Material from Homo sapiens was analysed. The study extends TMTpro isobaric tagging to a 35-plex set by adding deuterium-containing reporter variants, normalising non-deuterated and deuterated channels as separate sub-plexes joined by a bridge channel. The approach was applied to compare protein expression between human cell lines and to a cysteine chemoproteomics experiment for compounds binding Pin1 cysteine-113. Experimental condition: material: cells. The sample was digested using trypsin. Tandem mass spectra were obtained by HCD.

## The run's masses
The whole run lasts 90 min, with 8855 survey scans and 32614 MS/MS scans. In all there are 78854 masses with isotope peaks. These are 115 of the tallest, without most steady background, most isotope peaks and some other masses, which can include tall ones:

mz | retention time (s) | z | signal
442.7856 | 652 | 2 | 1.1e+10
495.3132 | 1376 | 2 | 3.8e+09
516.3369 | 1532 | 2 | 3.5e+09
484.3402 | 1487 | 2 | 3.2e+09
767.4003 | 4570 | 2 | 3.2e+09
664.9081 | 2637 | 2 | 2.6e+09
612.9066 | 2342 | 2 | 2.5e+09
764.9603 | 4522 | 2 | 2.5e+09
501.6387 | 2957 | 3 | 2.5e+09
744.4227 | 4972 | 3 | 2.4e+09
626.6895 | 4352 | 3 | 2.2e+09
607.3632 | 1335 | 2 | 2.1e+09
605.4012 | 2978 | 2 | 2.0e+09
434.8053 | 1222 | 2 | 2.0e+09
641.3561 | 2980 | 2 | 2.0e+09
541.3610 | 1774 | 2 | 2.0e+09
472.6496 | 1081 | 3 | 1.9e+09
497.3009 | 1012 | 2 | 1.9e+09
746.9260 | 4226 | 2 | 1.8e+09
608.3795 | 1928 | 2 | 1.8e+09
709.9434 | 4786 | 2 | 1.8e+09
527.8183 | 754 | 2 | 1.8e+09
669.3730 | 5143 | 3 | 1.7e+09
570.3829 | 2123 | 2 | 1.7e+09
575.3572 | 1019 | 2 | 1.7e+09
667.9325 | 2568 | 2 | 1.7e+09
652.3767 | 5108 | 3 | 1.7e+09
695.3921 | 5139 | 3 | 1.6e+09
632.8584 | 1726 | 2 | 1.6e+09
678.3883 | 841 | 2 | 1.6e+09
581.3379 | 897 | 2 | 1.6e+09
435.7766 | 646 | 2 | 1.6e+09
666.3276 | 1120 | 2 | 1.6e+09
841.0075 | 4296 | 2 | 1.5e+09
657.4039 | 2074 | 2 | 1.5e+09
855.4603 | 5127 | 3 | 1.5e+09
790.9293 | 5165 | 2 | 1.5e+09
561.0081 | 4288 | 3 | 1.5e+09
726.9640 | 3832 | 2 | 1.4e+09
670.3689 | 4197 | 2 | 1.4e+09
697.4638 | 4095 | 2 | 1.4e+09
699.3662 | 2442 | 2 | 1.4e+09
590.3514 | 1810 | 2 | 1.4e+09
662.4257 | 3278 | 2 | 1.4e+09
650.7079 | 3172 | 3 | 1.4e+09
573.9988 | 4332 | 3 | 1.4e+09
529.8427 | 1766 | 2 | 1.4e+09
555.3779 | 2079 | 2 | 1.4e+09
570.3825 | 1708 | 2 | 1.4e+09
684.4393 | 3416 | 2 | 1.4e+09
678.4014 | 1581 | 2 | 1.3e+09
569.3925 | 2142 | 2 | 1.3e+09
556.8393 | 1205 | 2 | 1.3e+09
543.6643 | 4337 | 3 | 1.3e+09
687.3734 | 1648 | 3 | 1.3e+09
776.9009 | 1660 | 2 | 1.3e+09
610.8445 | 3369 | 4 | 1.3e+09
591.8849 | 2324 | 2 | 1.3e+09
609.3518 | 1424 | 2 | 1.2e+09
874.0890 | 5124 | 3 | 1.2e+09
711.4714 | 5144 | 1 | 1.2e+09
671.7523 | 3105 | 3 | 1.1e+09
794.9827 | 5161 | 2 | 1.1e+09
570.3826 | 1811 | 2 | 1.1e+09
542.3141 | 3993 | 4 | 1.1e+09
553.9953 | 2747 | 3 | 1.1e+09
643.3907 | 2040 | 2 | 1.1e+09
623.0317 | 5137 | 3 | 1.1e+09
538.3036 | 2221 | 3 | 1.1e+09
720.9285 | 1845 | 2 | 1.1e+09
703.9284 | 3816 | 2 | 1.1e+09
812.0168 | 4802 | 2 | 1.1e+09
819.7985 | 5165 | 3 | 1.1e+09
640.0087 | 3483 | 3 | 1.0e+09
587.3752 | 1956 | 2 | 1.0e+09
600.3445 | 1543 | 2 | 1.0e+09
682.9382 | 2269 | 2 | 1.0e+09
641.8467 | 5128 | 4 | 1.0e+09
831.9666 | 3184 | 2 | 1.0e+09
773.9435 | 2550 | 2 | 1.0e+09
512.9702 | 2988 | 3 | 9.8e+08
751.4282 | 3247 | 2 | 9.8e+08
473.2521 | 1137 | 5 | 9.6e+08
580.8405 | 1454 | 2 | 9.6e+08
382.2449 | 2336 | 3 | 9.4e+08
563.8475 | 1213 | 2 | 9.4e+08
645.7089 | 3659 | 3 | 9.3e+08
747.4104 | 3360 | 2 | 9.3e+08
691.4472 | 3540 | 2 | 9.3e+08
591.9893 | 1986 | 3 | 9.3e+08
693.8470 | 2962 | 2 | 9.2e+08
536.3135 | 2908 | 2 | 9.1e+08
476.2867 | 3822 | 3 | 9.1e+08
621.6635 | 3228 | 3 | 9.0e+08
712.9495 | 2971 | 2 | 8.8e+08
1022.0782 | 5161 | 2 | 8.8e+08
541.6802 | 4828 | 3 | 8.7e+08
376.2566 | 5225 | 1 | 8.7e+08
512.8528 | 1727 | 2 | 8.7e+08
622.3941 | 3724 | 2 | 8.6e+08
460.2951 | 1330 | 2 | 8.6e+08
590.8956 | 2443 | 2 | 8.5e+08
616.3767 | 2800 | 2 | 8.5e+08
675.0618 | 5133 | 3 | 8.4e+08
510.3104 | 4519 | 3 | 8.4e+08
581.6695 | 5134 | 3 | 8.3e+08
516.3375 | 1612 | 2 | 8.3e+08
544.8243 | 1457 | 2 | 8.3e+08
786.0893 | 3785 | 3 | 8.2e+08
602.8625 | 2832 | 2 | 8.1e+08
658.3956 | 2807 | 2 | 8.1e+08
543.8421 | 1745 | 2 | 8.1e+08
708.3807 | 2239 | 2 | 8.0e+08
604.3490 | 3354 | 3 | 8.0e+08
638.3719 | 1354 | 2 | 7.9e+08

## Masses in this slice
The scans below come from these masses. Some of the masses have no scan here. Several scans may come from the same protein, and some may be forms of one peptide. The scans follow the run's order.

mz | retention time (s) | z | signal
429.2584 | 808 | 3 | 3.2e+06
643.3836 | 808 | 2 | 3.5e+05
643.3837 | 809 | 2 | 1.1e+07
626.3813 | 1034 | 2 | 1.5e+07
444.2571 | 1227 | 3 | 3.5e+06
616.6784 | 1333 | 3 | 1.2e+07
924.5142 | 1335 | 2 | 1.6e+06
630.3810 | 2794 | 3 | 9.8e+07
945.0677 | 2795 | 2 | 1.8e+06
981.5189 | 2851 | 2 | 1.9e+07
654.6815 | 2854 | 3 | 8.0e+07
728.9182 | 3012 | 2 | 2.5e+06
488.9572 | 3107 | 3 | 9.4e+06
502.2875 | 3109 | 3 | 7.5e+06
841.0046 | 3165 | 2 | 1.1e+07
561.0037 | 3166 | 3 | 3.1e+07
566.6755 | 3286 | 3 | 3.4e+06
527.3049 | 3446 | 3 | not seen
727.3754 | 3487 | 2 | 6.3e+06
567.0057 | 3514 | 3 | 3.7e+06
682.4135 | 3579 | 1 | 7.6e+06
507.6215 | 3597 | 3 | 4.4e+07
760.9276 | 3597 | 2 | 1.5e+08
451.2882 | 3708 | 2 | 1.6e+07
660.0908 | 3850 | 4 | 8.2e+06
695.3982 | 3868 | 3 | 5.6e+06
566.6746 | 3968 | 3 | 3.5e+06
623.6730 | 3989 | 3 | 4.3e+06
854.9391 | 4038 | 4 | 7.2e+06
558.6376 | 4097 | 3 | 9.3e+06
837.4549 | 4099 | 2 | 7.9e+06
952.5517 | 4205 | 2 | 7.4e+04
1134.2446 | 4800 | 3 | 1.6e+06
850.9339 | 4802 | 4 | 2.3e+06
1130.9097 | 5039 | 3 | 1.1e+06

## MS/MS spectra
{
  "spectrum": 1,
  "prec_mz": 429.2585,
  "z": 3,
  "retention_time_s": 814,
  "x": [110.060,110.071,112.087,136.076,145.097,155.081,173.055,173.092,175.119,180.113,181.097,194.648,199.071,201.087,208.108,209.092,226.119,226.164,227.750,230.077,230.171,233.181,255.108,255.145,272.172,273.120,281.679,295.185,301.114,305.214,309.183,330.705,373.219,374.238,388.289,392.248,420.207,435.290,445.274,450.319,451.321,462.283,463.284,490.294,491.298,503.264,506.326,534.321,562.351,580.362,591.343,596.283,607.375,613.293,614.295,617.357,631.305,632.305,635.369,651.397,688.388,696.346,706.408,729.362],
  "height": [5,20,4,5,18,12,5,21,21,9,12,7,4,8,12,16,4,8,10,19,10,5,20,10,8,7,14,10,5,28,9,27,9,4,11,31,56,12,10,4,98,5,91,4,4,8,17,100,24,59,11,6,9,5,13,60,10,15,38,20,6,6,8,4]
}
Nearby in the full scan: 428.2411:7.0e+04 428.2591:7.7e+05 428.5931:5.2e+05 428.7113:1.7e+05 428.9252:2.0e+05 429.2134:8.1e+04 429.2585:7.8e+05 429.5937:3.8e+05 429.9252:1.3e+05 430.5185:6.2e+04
Peptide: (+304.21)-SAATAEK(+304.21) (0.98)
Source protein: Steroid receptor RNA activator 1 (SRA1, Q9HD15) (or a close relative)
Annotated peaks: 145.10 = int AT-28; 155.08 = int AT-18; 173.09 = int AT; 201.09 = int AE; 226.16 = y1^2; 281.68 = y2-18^2; 305.21 = cleaved tag; 392.25 = b1; 435.29 = a2; 445.27 = b2-18; 451.32 = y1; 463.28 = b2; 506.33 = a3; 534.32 = b3; 562.35 = y2-18; 580.36 = y2; 607.38 = a4; 617.36 = b4-18; 635.37 = b4; 651.40 = y3; 706.41 = b5

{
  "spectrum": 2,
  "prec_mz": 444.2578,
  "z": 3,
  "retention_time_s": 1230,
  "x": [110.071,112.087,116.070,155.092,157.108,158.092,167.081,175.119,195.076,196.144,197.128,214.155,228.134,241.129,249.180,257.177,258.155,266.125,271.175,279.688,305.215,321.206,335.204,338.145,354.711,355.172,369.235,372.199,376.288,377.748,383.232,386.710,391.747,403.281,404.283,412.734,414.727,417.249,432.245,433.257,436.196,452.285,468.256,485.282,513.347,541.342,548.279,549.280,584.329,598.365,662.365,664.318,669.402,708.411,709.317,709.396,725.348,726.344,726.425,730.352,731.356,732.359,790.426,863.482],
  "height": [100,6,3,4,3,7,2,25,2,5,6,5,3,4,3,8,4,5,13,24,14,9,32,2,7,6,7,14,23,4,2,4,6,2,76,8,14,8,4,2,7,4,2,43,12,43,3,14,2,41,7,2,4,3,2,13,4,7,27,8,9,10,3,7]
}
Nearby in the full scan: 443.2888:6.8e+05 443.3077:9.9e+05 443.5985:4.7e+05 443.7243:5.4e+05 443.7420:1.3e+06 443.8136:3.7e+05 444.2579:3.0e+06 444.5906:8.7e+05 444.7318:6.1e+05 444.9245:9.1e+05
Peptide: (+304.21)-VHQILNM(+15.99)R (0.99)
Source protein: Beta-catenin-like protein 1 (CTNNBL1, Q8WYA6)
Annotated peaks: 110.07 = H immonium; 112.09 = R-17 immonium; 157.11 = y1-18; 158.09 = y1-17; 175.12 = y1; 228.13 = int LN; 258.16 = y2-64; 266.13 = int HQ; 271.18 = b2^2; 305.22 = cleaved tag; 335.20 = b3^2; 372.20 = y3-64; 376.29 = a1; 383.23 = b4-17^2; 391.75 = b4^2; 404.28 = b1; 436.20 = y3; 485.28 = y4-64; 513.35 = a2; 541.34 = b2; 549.28 = y4; 598.37 = y5-64; 662.37 = y5; 669.40 = b3; 726.43 = y6-64; 790.43 = y6; 863.48 = y7-64

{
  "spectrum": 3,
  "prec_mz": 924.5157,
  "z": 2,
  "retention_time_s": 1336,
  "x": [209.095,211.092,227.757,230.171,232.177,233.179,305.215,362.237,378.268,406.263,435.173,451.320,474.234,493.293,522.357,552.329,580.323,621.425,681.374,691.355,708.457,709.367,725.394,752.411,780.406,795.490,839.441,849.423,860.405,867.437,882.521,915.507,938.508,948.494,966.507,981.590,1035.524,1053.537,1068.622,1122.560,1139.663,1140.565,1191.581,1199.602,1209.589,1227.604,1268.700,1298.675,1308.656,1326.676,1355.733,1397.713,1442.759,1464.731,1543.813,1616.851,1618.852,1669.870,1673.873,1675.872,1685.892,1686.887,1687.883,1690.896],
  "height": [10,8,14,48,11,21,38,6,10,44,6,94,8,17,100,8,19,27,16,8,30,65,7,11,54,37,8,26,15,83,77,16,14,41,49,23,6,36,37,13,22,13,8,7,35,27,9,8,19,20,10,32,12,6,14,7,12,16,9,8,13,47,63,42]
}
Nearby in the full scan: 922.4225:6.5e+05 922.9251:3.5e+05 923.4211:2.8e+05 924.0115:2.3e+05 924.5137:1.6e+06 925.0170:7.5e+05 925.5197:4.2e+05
Peptide: (+304.21)-TSSEASVSSSVAK(+304.21) (0.99)
Source protein: CDKN2A-interacting protein (CDKN2AIP, Q9NXV6)
Annotated peaks: 305.22 = cleaved tag; 378.27 = a1; 406.26 = b1; 451.32 = y1; 493.29 = b2; 522.36 = y2; 552.33 = a3; 580.32 = b3; 621.43 = y3; 681.37 = a4; 691.36 = b4-18; 708.46 = y4; 709.37 = b4; 752.41 = a5; 780.41 = b5; 795.49 = y5; 839.44 = a6; 849.42 = b6-18; 867.44 = b6; 882.52 = y6; 915.51 = precursor-18^2; 938.51 = a7; 948.49 = b7-18; 966.51 = b7; 981.59 = y7; 1035.52 = b8-18; 1053.54 = b8; 1068.62 = y8; 1122.56 = b9-18; 1139.66 = y9; 1140.57 = b9; 1199.60 = a10; 1209.59 = b10-18; 1227.60 = b10; 1268.70 = y10; 1298.68 = a11; 1308.66 = b11-18; 1326.68 = b11; 1355.73 = y11; 1397.71 = b12; 1442.76 = y12

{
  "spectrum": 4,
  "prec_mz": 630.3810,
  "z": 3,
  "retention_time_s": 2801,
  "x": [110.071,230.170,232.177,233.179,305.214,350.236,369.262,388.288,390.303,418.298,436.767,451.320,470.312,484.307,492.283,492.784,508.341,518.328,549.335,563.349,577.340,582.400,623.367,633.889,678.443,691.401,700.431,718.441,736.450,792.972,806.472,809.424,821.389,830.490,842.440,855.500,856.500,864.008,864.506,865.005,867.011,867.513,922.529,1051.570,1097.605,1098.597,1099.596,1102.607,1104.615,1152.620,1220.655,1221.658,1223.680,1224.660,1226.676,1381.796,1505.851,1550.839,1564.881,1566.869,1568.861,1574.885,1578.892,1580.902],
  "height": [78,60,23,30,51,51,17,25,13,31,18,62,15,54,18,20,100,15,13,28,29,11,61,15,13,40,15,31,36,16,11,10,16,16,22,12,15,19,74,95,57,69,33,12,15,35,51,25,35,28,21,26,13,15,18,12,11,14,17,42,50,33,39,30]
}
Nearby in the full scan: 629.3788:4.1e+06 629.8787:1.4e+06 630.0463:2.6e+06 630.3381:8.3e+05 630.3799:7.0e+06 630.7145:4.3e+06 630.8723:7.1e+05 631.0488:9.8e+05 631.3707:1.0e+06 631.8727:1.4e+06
Peptide: (+304.21)-K(+304.21)TEWLDGK(+304.21) (0.99)
Source protein: Peptidyl-prolyl cis-trans isomerase A (PPIA, P62937) (or a close relative)
Annotated peaks: 305.21 = cleaved tag; 369.26 = b1^2; 451.32 = y1; 484.31 = b3^2; 508.34 = y2; 577.34 = b4^2; 623.37 = y3; 633.89 = b5^2; 691.40 = b6^2; 718.44 = y4-18; 736.45 = y4; 922.53 = y5; 1051.57 = y6; 1152.62 = y7; 1381.80 = b6

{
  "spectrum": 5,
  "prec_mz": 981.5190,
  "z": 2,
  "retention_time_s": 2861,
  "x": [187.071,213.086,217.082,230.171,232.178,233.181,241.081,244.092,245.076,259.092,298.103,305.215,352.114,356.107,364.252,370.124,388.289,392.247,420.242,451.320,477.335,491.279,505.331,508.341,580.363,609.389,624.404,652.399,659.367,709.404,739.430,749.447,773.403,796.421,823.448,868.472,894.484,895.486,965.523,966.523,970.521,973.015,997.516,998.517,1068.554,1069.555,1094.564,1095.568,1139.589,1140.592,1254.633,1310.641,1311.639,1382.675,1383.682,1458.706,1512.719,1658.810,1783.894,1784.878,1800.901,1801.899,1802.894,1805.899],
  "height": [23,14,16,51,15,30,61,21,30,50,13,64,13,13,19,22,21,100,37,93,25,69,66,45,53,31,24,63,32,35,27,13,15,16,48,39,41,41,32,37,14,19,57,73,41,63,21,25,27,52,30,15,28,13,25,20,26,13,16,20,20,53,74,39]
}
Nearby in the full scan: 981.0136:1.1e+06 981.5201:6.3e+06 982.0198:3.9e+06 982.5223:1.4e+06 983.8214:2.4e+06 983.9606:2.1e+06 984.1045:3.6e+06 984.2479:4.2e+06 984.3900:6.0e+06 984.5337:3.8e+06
Peptide: (+304.21)-SLFSEEAANEEK(+304.21) (0.99)
Source protein: Steroid receptor RNA activator 1 (SRA1, Q9HD15)
Annotated peaks: 305.22 = cleaved tag; 364.25 = a1; 392.25 = b1; 451.32 = y1; 477.34 = a2; 505.33 = b2; 580.36 = y2; 624.40 = a3; 652.40 = b3; 709.40 = y3; 739.43 = b4; 823.45 = y4; 868.47 = b5; 894.48 = y5; 895.49 = y5 M+1; 965.52 = y6; 966.52 = y6 M+1; 973.02 = precursor-17^2; 997.52 = b6; 1068.55 = b7; 1094.56 = y7; 1095.57 = y7 M+1; 1139.59 = b8; 1310.64 = y9; 1382.68 = b10

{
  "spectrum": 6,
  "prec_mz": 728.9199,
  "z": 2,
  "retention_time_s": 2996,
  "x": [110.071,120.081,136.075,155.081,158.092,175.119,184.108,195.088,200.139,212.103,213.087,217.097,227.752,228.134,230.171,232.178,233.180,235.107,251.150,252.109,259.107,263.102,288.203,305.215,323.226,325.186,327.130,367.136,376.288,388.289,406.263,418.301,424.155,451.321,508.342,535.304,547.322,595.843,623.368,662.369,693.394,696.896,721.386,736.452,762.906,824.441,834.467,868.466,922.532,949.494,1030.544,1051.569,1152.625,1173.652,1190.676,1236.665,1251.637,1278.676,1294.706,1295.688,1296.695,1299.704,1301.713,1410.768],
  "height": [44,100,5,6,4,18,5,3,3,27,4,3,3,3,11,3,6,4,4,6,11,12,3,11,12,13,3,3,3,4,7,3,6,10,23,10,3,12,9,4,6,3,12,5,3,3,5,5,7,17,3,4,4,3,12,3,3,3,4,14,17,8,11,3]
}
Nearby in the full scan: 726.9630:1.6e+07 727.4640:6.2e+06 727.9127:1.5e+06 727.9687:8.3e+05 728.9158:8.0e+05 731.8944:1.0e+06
Relative to scan 4, the neutral mass is about 432.30 Da lighter. Shared peaks include that scan's y1, y2, y3, y4, y5 and y6. Moved by the same mass: scan 4's b6 to 949.49 (b5 here).
Peptide: (+304.21)-TEWLDGK(+304.21) (0.99)
Source protein: Peptidyl-prolyl cis-trans isomerase A (PPIA, P62937) (or a close relative)
Annotated peaks: 305.22 = cleaved tag; 406.26 = b1; 451.32 = y1; 508.34 = y2; 535.30 = b2; 623.37 = y3; 693.39 = a3; 721.39 = b3; 736.45 = y4; 834.47 = b4; 922.53 = y5; 949.49 = b5; 1051.57 = y6

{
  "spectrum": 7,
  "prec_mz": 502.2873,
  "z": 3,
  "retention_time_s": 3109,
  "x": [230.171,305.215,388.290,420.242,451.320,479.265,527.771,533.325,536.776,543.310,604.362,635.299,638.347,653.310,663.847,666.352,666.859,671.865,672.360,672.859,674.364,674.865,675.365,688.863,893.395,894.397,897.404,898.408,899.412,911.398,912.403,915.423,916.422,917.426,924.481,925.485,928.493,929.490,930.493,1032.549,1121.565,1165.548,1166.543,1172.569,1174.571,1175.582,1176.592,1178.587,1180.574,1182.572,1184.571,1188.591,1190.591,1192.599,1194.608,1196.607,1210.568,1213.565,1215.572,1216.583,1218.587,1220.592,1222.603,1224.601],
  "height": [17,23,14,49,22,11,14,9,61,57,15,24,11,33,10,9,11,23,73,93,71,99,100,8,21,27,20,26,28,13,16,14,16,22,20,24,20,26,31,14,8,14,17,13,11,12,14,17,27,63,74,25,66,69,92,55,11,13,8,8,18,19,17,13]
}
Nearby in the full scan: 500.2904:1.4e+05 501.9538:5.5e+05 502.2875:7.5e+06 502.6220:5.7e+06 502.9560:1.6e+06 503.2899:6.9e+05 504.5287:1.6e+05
Peptide: unknown

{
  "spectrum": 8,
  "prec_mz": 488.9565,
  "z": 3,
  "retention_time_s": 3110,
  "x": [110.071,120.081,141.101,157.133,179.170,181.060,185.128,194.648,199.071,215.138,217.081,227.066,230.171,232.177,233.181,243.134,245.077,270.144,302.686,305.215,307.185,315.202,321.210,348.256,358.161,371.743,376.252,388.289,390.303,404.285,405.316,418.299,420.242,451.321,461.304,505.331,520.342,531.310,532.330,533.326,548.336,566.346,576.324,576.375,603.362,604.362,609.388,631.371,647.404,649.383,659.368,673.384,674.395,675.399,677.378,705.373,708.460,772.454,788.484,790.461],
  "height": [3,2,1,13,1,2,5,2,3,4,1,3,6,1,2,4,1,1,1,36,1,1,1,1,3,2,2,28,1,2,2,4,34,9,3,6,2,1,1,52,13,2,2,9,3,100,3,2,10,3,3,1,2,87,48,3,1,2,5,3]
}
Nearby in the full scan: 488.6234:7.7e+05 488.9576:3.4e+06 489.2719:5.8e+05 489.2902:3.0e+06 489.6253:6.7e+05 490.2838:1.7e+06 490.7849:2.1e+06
Peptide: (+304.21)-DLAALED(-18.01)K(+304.21) (0.85); else none of these (0.15)
Source protein: Spectrin alpha chain, non-erythrocytic 1 (SPTAN1, Q13813)
Annotated peaks: 157.13 = int LA-28; 185.13 = int LA; 199.07 = int ED(-18.01)-28; 215.14 = int LE-28; 227.07 = int ED(-18.01); 243.13 = int LE; 305.22 = cleaved tag; 420.24 = b1; 451.32 = y1; 505.33 = a2; 531.31 = y2-17; 533.33 = b2; 548.34 = y2; 604.36 = b3; 647.40 = a4; 659.37 = y3-18; 675.40 = b4; 677.38 = y3; 772.45 = y4-18; 788.48 = b5; 790.46 = y4

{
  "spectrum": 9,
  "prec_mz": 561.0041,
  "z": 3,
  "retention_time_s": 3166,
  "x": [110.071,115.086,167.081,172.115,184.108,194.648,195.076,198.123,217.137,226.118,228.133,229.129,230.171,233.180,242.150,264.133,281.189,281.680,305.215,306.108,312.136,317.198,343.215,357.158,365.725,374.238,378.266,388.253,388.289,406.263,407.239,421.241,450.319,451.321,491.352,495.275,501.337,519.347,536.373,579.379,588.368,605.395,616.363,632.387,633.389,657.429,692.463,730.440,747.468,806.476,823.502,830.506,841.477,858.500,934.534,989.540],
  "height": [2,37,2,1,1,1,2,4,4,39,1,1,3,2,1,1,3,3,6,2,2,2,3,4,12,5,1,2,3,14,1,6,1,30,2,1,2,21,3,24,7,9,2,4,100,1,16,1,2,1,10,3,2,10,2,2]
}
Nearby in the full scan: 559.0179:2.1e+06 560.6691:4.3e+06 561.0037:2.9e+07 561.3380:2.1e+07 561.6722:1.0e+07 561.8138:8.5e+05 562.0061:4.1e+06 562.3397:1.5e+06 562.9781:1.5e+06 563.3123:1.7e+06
Peptide: (+304.21)-TLNPQMLQK(+304.21) (0.99)
Source protein: Protein SDA1 homolog (SDAD1, Q9NVU7)
Annotated peaks: 198.12 = int PQ-28; 226.12 = int PQ; 228.13 = int LN; 242.15 = int LQ; 281.68 = y2-17^2; 305.22 = cleaved tag; 357.16 = int PQM; 378.27 = a1; 406.26 = b1; 451.32 = y1; 491.35 = a2; 501.34 = b2-18; 519.35 = b2; 579.38 = y2; 605.40 = a3; 616.36 = b3-17; 633.39 = b3; 692.46 = y3; 730.44 = b4; 806.48 = y4-17; 823.50 = y4; 830.51 = a5; 841.48 = b5-17; 858.50 = b5; 934.53 = y5-17; 989.54 = b6

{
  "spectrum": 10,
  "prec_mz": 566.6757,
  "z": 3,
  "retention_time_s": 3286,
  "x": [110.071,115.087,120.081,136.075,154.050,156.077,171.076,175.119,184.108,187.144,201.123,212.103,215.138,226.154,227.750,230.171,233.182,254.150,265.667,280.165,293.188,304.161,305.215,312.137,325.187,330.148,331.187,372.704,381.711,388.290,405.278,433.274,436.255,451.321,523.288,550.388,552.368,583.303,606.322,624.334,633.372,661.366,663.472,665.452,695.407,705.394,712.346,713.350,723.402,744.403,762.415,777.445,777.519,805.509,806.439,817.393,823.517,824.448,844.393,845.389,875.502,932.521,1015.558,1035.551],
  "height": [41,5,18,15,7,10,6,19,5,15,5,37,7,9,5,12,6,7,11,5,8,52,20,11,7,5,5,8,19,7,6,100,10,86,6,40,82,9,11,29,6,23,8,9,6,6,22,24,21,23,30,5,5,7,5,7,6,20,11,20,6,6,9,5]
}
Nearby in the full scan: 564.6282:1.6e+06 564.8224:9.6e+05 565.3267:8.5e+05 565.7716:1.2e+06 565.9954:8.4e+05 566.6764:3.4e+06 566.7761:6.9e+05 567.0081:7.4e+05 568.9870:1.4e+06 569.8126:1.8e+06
Peptide: (+304.21)-QPMTLGTITK(+304.21) (0.99)
Source protein: BCAS3 microtubule associated cell migration factor (BCAS3, Q9H6U6)
Annotated peaks: 305.22 = cleaved tag; 312.14 = int PMT-18; 330.15 = int PMT; 405.28 = a1; 433.27 = b1; 451.32 = y1; 552.37 = y2; 633.37 = y9^2; 661.37 = b3; 665.45 = y3; 744.40 = b4-18; 762.42 = b4; 805.51 = y5-18; 823.52 = y5; 875.50 = b5; 932.52 = b6; 1015.56 = b7-18

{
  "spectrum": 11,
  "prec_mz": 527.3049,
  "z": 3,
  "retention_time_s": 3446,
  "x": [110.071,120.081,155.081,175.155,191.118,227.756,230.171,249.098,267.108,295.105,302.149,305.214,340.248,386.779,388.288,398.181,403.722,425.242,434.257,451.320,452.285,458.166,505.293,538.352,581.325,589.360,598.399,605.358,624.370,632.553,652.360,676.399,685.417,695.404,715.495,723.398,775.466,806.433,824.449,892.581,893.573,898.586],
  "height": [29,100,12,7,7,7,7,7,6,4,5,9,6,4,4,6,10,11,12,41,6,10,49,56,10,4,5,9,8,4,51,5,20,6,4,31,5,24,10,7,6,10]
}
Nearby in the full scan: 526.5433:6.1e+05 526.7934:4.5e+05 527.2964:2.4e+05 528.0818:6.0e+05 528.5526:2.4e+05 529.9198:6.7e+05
Peptide: (+304.21)-EAFATAFSK(+304.21) (0.99)
Source protein: E3 SUMO-protein ligase ZBED1 (ZBED1, O96006)
Annotated peaks: 120.08 = F immonium; 305.21 = cleaved tag; 434.26 = b1; 451.32 = y1; 505.29 = b2; 538.35 = y2; 624.37 = a3; 652.36 = b3; 685.42 = y3; 695.40 = a4; 723.40 = b4; 806.43 = b5-18; 824.45 = b5

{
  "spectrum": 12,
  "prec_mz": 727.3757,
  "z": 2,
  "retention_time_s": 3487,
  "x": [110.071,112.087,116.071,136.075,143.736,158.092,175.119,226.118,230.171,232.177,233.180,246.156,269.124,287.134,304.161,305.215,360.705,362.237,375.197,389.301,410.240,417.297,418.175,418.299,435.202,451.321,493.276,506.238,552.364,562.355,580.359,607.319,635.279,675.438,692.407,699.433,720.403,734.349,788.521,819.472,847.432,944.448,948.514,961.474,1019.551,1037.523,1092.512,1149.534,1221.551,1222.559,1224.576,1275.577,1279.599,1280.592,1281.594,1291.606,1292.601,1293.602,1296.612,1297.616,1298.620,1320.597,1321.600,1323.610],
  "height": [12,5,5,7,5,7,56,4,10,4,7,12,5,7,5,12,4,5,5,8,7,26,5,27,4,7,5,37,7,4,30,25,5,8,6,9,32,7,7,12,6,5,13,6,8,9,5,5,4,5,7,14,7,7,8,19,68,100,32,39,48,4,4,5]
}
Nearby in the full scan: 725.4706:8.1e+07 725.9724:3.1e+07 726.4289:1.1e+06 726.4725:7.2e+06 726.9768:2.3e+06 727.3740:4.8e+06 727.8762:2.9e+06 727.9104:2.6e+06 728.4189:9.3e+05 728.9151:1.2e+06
Peptide: (+304.21)-GMNIVEAMER (0.99)
Source protein: Peptidyl-prolyl cis-trans isomerase A (PPIA, P62937)
Annotated peaks: 112.09 = R-17 immonium; 158.09 = y1-17; 175.12 = y1; 287.13 = y2-17; 304.16 = y2; 305.22 = cleaved tag; 362.24 = b1; 418.18 = y3-17; 435.20 = y3; 493.28 = b2; 506.24 = y4; 607.32 = b3; 635.28 = y5; 692.41 = a4; 720.40 = b4; 734.35 = y6; 819.47 = b5; 847.43 = y7; 944.45 = y8-17; 948.51 = b6; 961.47 = y8; 1019.55 = b7; 1092.51 = y9

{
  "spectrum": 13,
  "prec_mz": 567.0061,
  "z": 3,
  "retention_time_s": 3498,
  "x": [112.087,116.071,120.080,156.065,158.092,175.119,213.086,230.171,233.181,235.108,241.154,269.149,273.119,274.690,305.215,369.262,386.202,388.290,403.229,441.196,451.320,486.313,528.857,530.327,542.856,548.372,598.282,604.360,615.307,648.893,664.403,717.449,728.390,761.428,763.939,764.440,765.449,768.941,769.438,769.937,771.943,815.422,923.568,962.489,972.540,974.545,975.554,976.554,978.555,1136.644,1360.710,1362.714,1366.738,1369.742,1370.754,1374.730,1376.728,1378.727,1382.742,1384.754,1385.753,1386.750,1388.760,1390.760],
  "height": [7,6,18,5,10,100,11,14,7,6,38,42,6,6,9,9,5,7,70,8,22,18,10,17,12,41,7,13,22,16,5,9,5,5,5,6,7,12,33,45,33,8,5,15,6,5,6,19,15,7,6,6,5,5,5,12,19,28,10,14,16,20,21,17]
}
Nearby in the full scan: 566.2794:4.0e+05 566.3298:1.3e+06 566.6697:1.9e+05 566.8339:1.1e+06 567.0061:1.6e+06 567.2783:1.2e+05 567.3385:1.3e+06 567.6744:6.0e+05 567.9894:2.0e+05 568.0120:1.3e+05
Peptide: (+304.21)-K(+304.21)FSIPDLDR (0.99)
Source protein: Protein DPCD (DPCD, Q9BVM2)
Annotated peaks: 112.09 = R-17 immonium; 120.08 = F immonium; 158.09 = y1-17; 175.12 = y1; 273.12 = y2-17; 305.22 = cleaved tag; 369.26 = b1^2; 386.20 = y3-17; 403.23 = y3; 441.20 = int PDLD; 486.31 = b3^2; 542.86 = b4^2; 598.28 = y5-17; 615.31 = y5; 648.89 = b6^2; 728.39 = y6; 815.42 = y7; 962.49 = y8

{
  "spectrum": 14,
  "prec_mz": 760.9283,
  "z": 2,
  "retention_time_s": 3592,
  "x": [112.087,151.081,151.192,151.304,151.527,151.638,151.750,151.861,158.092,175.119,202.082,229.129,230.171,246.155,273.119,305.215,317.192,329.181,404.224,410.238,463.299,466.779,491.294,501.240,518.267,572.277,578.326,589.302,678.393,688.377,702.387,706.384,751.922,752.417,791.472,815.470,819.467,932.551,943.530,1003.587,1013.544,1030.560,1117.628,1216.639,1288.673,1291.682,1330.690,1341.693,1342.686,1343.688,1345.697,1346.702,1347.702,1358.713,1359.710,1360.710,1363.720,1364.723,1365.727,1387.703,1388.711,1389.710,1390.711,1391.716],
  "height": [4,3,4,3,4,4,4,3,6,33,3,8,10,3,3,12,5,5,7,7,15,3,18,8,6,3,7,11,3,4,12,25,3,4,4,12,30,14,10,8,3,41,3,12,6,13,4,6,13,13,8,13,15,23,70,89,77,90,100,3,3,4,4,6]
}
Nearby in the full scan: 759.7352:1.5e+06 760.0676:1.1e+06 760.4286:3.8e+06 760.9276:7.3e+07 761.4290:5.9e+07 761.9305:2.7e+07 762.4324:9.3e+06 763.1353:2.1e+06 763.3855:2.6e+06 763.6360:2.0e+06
Peptide: (+304.21)-WSQLLANSAAR (0.99)
Source protein: Spectrin alpha chain, non-erythrocytic 1 (SPTAN1, Q13813)
Annotated peaks: 112.09 = R-17 immonium; 158.09 = y1-17; 175.12 = y1; 229.13 = y2-17; 246.16 = y2; 273.12 = int ANS; 305.22 = cleaved tag; 317.19 = y3; 329.18 = int SQL; 404.22 = y4; 463.30 = a1; 491.29 = b1; 501.24 = y5-17; 518.27 = y5; 572.28 = y6-17; 578.33 = b2; 589.30 = y6; 678.39 = a3; 688.38 = b3-18; 702.39 = y7; 706.38 = b3; 751.92 = precursor-18^2; 752.42 = precursor-17^2; 791.47 = a4; 815.47 = y8; 819.47 = b4; 932.55 = b5; 943.53 = y9; 1003.59 = b6; 1013.54 = y10-17; 1030.56 = y10; 1117.63 = b7

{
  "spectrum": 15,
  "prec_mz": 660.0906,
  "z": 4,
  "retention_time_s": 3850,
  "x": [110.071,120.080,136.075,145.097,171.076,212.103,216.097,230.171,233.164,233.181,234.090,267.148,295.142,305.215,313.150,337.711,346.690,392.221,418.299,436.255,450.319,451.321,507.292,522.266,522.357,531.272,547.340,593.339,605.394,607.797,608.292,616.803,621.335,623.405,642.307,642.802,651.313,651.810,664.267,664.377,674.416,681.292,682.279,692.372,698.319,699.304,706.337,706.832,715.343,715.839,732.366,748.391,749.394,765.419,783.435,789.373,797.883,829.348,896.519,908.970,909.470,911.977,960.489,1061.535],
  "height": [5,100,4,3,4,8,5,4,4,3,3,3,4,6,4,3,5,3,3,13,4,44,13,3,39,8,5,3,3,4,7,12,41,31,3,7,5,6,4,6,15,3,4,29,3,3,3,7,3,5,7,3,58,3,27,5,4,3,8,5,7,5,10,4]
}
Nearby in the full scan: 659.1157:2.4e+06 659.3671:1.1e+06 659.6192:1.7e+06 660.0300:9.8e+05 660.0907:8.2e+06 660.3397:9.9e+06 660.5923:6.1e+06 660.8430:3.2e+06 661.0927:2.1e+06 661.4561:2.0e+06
Peptide: (+304.21)-MANAGPNTNGSQFFIC(+57.02)TAK(+304.21) (0.99)
Source protein: Peptidyl-prolyl cis-trans isomerase A (PPIA, P62937) (or a close relative)
Annotated peaks: 120.08 = F immonium; 212.10 = int PN; 216.10 = int NT; 267.15 = int FF-28; 295.14 = int FF; 305.22 = cleaved tag; 313.15 = int PNT; 392.22 = y4^2; 436.26 = b1; 451.32 = y1; 507.29 = b2; 522.36 = y2; 593.34 = a3; 605.39 = y3-18; 621.34 = b3; 623.41 = y3; 664.38 = a4; 692.37 = b4; 732.37 = b5-17; 749.39 = b5; 765.42 = y4-18; 783.44 = y4; 896.52 = y5; 960.49 = b7; 1061.54 = b8

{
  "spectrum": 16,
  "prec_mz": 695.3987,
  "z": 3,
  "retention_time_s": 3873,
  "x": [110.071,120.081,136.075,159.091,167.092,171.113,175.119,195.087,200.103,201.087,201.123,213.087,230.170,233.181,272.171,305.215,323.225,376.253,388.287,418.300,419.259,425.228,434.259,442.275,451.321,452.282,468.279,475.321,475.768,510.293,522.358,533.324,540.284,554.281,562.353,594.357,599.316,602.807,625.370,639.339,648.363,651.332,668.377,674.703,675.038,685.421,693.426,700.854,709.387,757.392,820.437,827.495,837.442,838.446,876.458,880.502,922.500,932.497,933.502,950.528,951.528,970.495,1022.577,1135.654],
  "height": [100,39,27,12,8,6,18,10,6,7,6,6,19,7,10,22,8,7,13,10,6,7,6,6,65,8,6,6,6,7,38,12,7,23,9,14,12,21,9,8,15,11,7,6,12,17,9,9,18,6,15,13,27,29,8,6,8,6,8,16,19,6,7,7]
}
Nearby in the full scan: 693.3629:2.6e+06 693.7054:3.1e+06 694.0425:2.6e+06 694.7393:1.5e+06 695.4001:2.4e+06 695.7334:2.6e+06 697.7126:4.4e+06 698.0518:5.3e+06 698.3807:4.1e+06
Peptide: (+304.21)-AFADQLIAAGHYAK(+304.21) (0.99)
Source protein: Spectrin alpha chain, non-erythrocytic 1 (SPTAN1, Q13813)
Annotated peaks: 110.07 = H immonium; 120.08 = F immonium; 136.08 = Y immonium; 167.09 = int GH-28; 195.09 = int GH; 200.10 = int AAG; 305.22 = cleaved tag; 376.25 = b1; 451.32 = y1; 475.77 = y6^2; 522.36 = y2; 594.36 = b3; 685.42 = y3; 709.39 = b4; 837.44 = b5; 838.45 = b5 M+1; 933.50 = b6-17; 950.53 = b6; 951.53 = b6 M+1

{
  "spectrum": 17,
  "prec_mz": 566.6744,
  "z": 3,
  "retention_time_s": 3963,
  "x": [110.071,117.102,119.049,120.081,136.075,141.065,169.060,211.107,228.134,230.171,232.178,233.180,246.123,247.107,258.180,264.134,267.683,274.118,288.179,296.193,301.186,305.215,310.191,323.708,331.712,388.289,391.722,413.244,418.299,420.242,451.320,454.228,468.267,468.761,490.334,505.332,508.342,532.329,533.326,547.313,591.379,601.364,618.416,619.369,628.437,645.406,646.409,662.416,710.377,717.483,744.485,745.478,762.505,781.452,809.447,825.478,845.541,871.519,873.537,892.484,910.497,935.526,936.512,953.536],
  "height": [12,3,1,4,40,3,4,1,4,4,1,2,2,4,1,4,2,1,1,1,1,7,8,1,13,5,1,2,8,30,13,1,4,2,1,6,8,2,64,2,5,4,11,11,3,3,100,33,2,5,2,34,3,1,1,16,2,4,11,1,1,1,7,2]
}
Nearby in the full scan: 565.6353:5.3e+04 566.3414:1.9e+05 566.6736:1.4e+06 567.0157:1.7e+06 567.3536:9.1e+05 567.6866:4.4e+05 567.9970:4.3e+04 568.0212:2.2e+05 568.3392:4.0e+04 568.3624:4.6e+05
Peptide: (+304.21)-DLLVQYAT(-18.01)GK(+304.21) (0.90)
Source protein: Protein SDA1 homolog (SDAD1, Q9NVU7)
Annotated peaks: 136.08 = Y immonium; 141.07 = int T(-18.01)G; 228.13 = int VQ; 296.19 = y3^2; 305.22 = cleaved tag; 331.71 = y4^2; 413.24 = y5^2; 420.24 = b1; 451.32 = y1; 468.27 = y6-18^2; 468.76 = y6-17^2; 490.33 = y2-18; 505.33 = a2; 508.34 = y2; 533.33 = b2; 591.38 = y3; 618.42 = a3; 646.41 = b3; 662.42 = y4; 717.48 = a4; 745.48 = b4; 825.48 = y5; 845.54 = a5; 873.54 = b5; 935.53 = y6-18; 936.51 = y6-17; 953.54 = y6

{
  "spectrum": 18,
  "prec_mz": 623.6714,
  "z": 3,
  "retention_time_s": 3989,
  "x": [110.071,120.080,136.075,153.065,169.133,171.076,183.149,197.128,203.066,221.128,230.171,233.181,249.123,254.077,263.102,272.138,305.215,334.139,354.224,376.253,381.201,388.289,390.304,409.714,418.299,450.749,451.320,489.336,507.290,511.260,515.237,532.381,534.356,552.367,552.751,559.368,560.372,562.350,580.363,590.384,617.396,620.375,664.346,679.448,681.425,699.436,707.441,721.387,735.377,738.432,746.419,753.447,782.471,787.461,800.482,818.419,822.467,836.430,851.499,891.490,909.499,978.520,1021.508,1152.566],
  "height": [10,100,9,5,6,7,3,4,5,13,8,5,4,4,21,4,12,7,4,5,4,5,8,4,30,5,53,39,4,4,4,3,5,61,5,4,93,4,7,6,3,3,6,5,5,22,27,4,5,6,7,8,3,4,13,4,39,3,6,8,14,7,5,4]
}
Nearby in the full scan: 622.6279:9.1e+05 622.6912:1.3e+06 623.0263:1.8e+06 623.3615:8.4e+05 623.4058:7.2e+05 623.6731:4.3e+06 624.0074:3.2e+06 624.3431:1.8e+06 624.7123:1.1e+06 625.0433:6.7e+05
Peptide: (+304.21)-IAAFDSC(+57.02)TFTK(+304.21) (0.99)
Source protein: BCAS3 microtubule associated cell migration factor (BCAS3, Q9H6U6)
Annotated peaks: 120.08 = F immonium; 203.07 = int DS; 221.13 = int TF-28; 249.12 = int TF; 263.10 = int FD; 305.22 = cleaved tag; 334.14 = int AFD; 390.30 = a1; 418.30 = b1; 451.32 = y1; 489.34 = b2; 532.38 = a3; 534.36 = y2-18; 552.37 = y2; 560.37 = b3; 679.45 = a4; 681.43 = y3-18; 699.44 = y3; 707.44 = b4; 782.47 = y4-18; 800.48 = y4; 822.47 = b5; 891.49 = b6-18; 909.50 = b6; 1152.57 = b8-18

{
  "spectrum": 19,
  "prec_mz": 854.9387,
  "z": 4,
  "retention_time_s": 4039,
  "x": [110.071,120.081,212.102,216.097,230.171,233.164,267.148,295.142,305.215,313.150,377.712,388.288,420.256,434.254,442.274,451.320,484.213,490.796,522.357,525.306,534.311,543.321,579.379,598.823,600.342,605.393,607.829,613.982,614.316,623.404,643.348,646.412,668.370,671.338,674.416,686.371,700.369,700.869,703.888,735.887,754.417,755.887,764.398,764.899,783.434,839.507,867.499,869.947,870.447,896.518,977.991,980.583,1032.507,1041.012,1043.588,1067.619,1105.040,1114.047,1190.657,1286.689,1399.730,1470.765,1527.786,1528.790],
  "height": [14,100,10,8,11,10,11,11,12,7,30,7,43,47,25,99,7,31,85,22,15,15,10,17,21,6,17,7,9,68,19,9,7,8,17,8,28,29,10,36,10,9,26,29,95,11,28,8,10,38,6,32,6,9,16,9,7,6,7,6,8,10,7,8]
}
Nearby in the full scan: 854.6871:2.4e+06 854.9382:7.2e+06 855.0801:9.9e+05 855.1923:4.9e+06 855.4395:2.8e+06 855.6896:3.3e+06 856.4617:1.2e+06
Relative to scan 15, the neutral mass is about 779.39 Da heavier. Shared peaks include scan 15's y1, y2, y3, y4 and y5.
Peptide: (+304.21)-HTGPGILSM(+15.99)ANAGPNTN(+0.98)GSQFFIC(+57.02)TAK(+304.21) (0.75); else (+304.21)-HTGPGILSM(+15.99)ANAGPNTNGSQFFIC(+57.02)TAK(+304.21) via the M+1 peak (0.15); else (+304.21)-HTGPGILSM(+15.99)ANAGPN(+0.98)TNGSQFFIC(+57.02)TAK(+304.21) (0.05)
Source protein: Peptidyl-prolyl cis-trans isomerase A (PPIA, P62937)
Annotated peaks, assuming the first: 110.07 = H immonium; 120.08 = F immonium; 212.10 = int PN; 216.10 = int NT; 267.15 = int FF-28; 295.14 = int FF; 305.22 = cleaved tag; 313.15 = int PNT; 377.71 = b5^2; 434.25 = b6^2; 442.27 = b1; 451.32 = y1; 490.80 = b7^2; 522.36 = y2; 525.31 = b2-18; 534.31 = b8^2; 543.32 = b2; 598.82 = b9-18^2; 600.34 = b3; 605.39 = y3-18; 607.83 = b9^2; 623.40 = y3; 643.35 = b10^2; 700.37 = b11^2; 700.87 = b11^2 M+1; 735.89 = b12^2; 754.42 = b5; 755.89 = b13-17^2; 764.40 = b13^2; 764.90 = b13^2 M+1; 783.43 = y4; 839.51 = a6; 867.50 = b6; 869.95 = b15^2; 870.45 = b15^2 M+1; 896.52 = y5; 977.99 = b17^2; 980.58 = b7; 1041.01 = b19-18^2; 1043.59 = y6; 1067.62 = b8; 1105.04 = b20-18^2; 1114.05 = b20^2; 1190.66 = y7; 1399.73 = b11; 1470.77 = b12; 1527.79 = b13; 1528.79 = b13 M+1

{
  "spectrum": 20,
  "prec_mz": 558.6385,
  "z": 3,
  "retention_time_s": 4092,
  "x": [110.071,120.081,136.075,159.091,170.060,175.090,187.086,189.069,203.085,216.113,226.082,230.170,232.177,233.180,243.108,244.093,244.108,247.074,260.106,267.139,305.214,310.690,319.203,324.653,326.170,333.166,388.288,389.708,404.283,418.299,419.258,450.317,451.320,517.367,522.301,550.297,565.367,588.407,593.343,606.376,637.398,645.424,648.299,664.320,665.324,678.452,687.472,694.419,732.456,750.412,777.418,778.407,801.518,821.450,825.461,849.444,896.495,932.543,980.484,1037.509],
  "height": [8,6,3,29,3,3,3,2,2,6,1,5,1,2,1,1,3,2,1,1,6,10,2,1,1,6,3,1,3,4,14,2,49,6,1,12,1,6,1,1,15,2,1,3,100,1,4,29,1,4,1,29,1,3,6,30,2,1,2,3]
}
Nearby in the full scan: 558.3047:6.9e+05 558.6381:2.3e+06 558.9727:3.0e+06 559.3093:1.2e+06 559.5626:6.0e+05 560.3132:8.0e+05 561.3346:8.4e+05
Peptide: (+304.21)-NMDIAMGWK(+304.21) (0.99)
Source protein: tRNA methyltransferase 10 homolog C (TRMT10C, Q7L0Y3)
Annotated peaks: 159.09 = W immonium; 175.09 = int AM-28; 189.07 = int MG; 203.09 = int AM; 216.11 = int GW-28; 244.11 = int GW; 247.07 = int MD; 260.11 = int AMG; 305.21 = cleaved tag; 310.69 = y2-17^2; 319.20 = y2^2; 419.26 = b1; 451.32 = y1; 522.30 = a2; 550.30 = b2; 637.40 = y2; 648.30 = b3-17; 665.32 = b3; 694.42 = y3; 750.41 = a4; 778.41 = b4; 821.45 = a5; 825.46 = y4; 849.44 = b5; 896.50 = y5; 980.48 = b6; 1037.51 = b7

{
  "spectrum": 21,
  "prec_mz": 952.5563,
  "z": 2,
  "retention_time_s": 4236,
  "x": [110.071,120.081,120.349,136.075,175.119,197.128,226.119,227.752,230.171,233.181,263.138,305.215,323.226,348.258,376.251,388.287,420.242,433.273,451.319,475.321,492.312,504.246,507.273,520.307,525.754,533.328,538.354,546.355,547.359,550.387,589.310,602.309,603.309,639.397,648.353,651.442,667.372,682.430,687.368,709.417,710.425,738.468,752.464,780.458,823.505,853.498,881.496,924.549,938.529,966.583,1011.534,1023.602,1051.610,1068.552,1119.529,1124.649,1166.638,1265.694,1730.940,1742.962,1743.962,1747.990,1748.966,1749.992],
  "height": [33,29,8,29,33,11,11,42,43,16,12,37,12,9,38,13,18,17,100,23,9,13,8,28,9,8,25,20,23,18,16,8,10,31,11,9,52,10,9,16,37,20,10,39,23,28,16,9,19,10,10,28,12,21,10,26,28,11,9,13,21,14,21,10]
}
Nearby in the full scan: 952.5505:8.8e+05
Peptide: (+304.21)-AGSFITGIDVTSK(+304.21) (0.99)
Source protein: Nuclear cap-binding protein subunit 3 (NCBP3, Q53F19)
Annotated peaks: 120.08 = F immonium; 305.22 = cleaved tag; 348.26 = a1; 376.25 = b1; 433.27 = b2; 451.32 = y1; 492.31 = a3; 520.31 = b3; 538.35 = y2; 639.40 = y3; 667.37 = b4; 738.47 = y4; 752.46 = a5; 780.46 = b5; 853.50 = y5; 881.50 = b6; 938.53 = b7; 966.58 = y6; 1023.60 = y7; 1051.61 = b8; 1124.65 = y8; 1166.64 = b9; 1265.69 = b10

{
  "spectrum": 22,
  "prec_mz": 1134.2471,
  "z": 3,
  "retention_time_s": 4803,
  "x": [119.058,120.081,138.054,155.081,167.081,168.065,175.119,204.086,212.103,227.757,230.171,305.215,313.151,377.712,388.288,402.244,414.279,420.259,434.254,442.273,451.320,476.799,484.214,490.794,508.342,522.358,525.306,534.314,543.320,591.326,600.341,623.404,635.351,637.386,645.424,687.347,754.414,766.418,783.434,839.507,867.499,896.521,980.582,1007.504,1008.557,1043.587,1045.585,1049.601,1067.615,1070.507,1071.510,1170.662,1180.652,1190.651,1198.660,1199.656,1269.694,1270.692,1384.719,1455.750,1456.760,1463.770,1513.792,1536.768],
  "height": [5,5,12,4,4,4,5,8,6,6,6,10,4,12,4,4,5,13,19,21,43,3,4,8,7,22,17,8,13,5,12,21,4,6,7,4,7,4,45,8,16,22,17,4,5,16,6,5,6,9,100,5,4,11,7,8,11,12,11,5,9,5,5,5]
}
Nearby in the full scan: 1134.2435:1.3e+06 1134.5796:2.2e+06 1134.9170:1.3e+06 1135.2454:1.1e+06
Relative to scan 15, the neutral mass is about 763.39 Da heavier. Recurring here: scan 15's y1, y2, y3, y4 and y5. Moved by the same mass: scan 15's b3 to 1384.72 (b11 here), b4 to 1455.75 (b12 here).
Peptide: (+304.21)-HTGPGILSMAN(+0.98)AGPNTNGSQFFIC(+57.02)TAK(+304.21) (0.90); else (+304.21)-HTGPGILSMANAGPNTN(+0.98)GSQFFIC(+57.02)TAK(+304.21) (0.05)
Source protein: Peptidyl-prolyl cis-trans isomerase A (PPIA, P62937)
Annotated peaks, assuming the first: 120.08 = F immonium; 155.08 = int GP; 212.10 = int PN; 305.22 = cleaved tag; 313.15 = int PNT; 377.71 = b5^2; 414.28 = a1; 434.25 = b6^2; 442.27 = b1; 451.32 = y1; 484.21 = int PNTNG; 490.79 = b7^2; 522.36 = y2; 525.31 = b2-18; 534.31 = b8^2; 543.32 = b2; 600.34 = b3; 623.40 = y3; 635.35 = b10^2; 754.41 = b5; 783.43 = y4; 839.51 = a6; 867.50 = b6; 896.52 = y5; 980.58 = b7; 1043.59 = y6; 1049.60 = b8-18; 1067.62 = b8; 1170.66 = a9; 1180.65 = b9-18; 1190.65 = y7; 1198.66 = b9; 1199.66 = b9 M+1; 1269.69 = b10; 1270.69 = b10 M+1; 1384.72 = b11; 1455.75 = b12

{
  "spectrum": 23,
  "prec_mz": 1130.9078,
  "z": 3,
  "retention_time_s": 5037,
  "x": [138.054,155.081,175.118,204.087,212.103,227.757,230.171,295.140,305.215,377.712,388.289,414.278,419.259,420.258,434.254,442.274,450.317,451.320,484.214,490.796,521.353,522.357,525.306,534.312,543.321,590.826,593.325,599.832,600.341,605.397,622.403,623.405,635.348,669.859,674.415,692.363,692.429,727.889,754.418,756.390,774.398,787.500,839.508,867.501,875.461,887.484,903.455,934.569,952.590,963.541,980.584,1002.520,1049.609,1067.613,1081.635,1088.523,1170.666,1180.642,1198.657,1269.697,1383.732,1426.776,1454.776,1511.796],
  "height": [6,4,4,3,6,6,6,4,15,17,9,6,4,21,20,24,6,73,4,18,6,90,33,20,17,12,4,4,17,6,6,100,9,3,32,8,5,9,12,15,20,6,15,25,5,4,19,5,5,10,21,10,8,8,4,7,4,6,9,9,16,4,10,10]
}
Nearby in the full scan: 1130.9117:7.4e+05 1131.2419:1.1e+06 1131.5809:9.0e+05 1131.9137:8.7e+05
Relative to scan 22, this peptide measures about 10.02 Da lighter. Recurring here: that scan's b8, b8^2, b9, b10, b10^2, y1, y2 and y3.
Peptide: (+304.21)-HTGPGILSMANAGPNTNGSQFFIC(+47.98)TAK(+304.21) (0.90)
Source protein: Peptidyl-prolyl cis-trans isomerase A (PPIA, P62937)
Annotated peaks: 155.08 = int GP; 212.10 = int PN; 305.22 = cleaved tag; 377.71 = b5^2; 414.28 = a1; 434.25 = b6^2; 442.27 = b1; 451.32 = y1; 484.21 = int PNTNG; 490.80 = b7^2; 522.36 = y2; 525.31 = b2-18; 534.31 = b8^2; 543.32 = b2; 590.83 = b9-18^2; 599.83 = b9^2; 600.34 = b3; 605.40 = y3-18; 623.41 = y3; 635.35 = b10^2; 727.89 = b12^2; 754.42 = b5; 756.39 = y4-18; 774.40 = y4; 839.51 = a6; 867.50 = b6; 887.48 = y5; 952.59 = a7; 980.58 = b7; 1049.61 = b8-18; 1067.61 = b8; 1088.52 = y18-17^2; 1170.67 = a9; 1180.64 = b9-18; 1198.66 = b9; 1269.70 = b10; 1383.73 = b11; 1426.78 = a12; 1454.78 = b12; 1511.80 = b13

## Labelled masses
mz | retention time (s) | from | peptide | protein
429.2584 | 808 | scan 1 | (+304.21)-SAATAEK(+304.21) | SRA1 (or a close relative)
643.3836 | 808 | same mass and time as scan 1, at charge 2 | (+304.21)-SAATAEK(+304.21) | SRA1 (or a close relative)
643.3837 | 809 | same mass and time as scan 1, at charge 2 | (+304.21)-SAATAEK(+304.21) | SRA1 (or a close relative)
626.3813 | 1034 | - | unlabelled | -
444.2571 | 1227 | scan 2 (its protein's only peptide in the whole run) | (+304.21)-VHQILNM(+15.99)R | CTNNBL1 (rests on one peptide)
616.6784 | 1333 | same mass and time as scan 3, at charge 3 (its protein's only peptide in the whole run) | (+304.21)-TSSEASVSSSVAK(+304.21) | CDKN2AIP (rests on one peptide)
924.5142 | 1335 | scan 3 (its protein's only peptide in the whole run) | (+304.21)-TSSEASVSSSVAK(+304.21) | CDKN2AIP (rests on one peptide)
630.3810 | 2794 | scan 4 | (+304.21)-K(+304.21)TEWLDGK(+304.21) | PPIA (or a close relative)
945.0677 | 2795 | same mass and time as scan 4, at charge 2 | (+304.21)-K(+304.21)TEWLDGK(+304.21) | PPIA (or a close relative)
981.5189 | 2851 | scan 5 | (+304.21)-SLFSEEAANEEK(+304.21) | SRA1
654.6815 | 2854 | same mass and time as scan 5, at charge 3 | (+304.21)-SLFSEEAANEEK(+304.21) | SRA1
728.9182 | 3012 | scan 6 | (+304.21)-TEWLDGK(+304.21) | PPIA (or a close relative)
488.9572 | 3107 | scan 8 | (+304.21)-DLAALED(-18.01)K(+304.21) | SPTAN1
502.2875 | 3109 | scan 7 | unlabelled | -
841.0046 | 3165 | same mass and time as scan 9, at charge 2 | (+304.21)-TLNPQMLQK(+304.21) | SDAD1
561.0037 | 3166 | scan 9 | (+304.21)-TLNPQMLQK(+304.21) | SDAD1
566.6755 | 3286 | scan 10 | (+304.21)-QPMTLGTITK(+304.21) | BCAS3
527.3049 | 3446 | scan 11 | (+304.21)-EAFATAFSK(+304.21) | ZBED1
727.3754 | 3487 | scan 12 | (+304.21)-GMNIVEAMER | PPIA
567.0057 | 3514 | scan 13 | (+304.21)-K(+304.21)FSIPDLDR | DPCD
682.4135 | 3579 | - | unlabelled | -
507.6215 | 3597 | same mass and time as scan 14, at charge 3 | (+304.21)-WSQLLANSAAR | SPTAN1
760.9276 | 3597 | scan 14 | (+304.21)-WSQLLANSAAR | SPTAN1
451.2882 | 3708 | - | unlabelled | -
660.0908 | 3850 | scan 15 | (+304.21)-MANAGPNTNGSQFFIC(+57.02)TAK(+304.21) | PPIA (or a close relative)
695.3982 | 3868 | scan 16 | (+304.21)-AFADQLIAAGHYAK(+304.21) | SPTAN1
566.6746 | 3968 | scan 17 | (+304.21)-DLLVQYAT(-18.01)GK(+304.21) | SDAD1
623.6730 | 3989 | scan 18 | (+304.21)-IAAFDSC(+57.02)TFTK(+304.21) | BCAS3
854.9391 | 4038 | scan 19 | (+304.21)-HTGPGILSM(+15.99)ANAGPNTN(+0.98)GSQFFIC(+57.02)TAK(+304.21) (modification uncertain) | PPIA
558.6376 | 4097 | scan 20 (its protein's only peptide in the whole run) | (+304.21)-NMDIAMGWK(+304.21) | TRMT10C (rests on one peptide)
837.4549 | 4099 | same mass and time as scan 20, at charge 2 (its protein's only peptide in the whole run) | (+304.21)-NMDIAMGWK(+304.21) | TRMT10C (rests on one peptide)
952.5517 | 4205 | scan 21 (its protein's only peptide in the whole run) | (+304.21)-AGSFITGIDVTSK(+304.21) | NCBP3 (rests on one peptide)
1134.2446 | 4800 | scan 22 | (+304.21)-HTGPGILSMAN(+0.98)AGPNTNGSQFFIC(+57.02)TAK(+304.21) (site uncertain) | PPIA
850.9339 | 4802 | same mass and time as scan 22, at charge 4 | (+304.21)-HTGPGILSMAN(+0.98)AGPNTNGSQFFIC(+57.02)TAK(+304.21) (site uncertain) | PPIA
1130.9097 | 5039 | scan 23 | (+304.21)-HTGPGILSMANAGPNTNGSQFFIC(+47.98)TAK(+304.21) | PPIA

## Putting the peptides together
- Scans 1 and 5: 2 peptides of Steroid receptor RNA activator 1 (SRA1, Q9HD15). These scans cover residues 195-213 of its 224 residues. 1 of the peptides could also come from a close relative.
- Scans 4, 6, 12, 15, 19, 22 and 23: 5 peptides of Peptidyl-prolyl cis-trans isomerase A (PPIA, P62937). These scans cover residues 92-125 and 135-144 of its 165 residues. 3 of the peptides could also come from a close relative.
- Scans 8, 14 and 16: 3 peptides of Spectrin alpha chain, non-erythrocytic 1 (SPTAN1, Q13813). These scans cover residues 303-310, 1506-1519 and 2065-2075 of its 2472 residues.
- Scans 9 and 17: 2 peptides of Protein SDA1 homolog (SDAD1, Q9NVU7). These scans cover residues 245-254 and 441-449 of its 687 residues.
- Scans 10 and 18: 2 peptides of BCAS3 microtubule associated cell migration factor (BCAS3, Q9H6U6). These scans cover residues 205-215 and 534-543 of its 928 residues.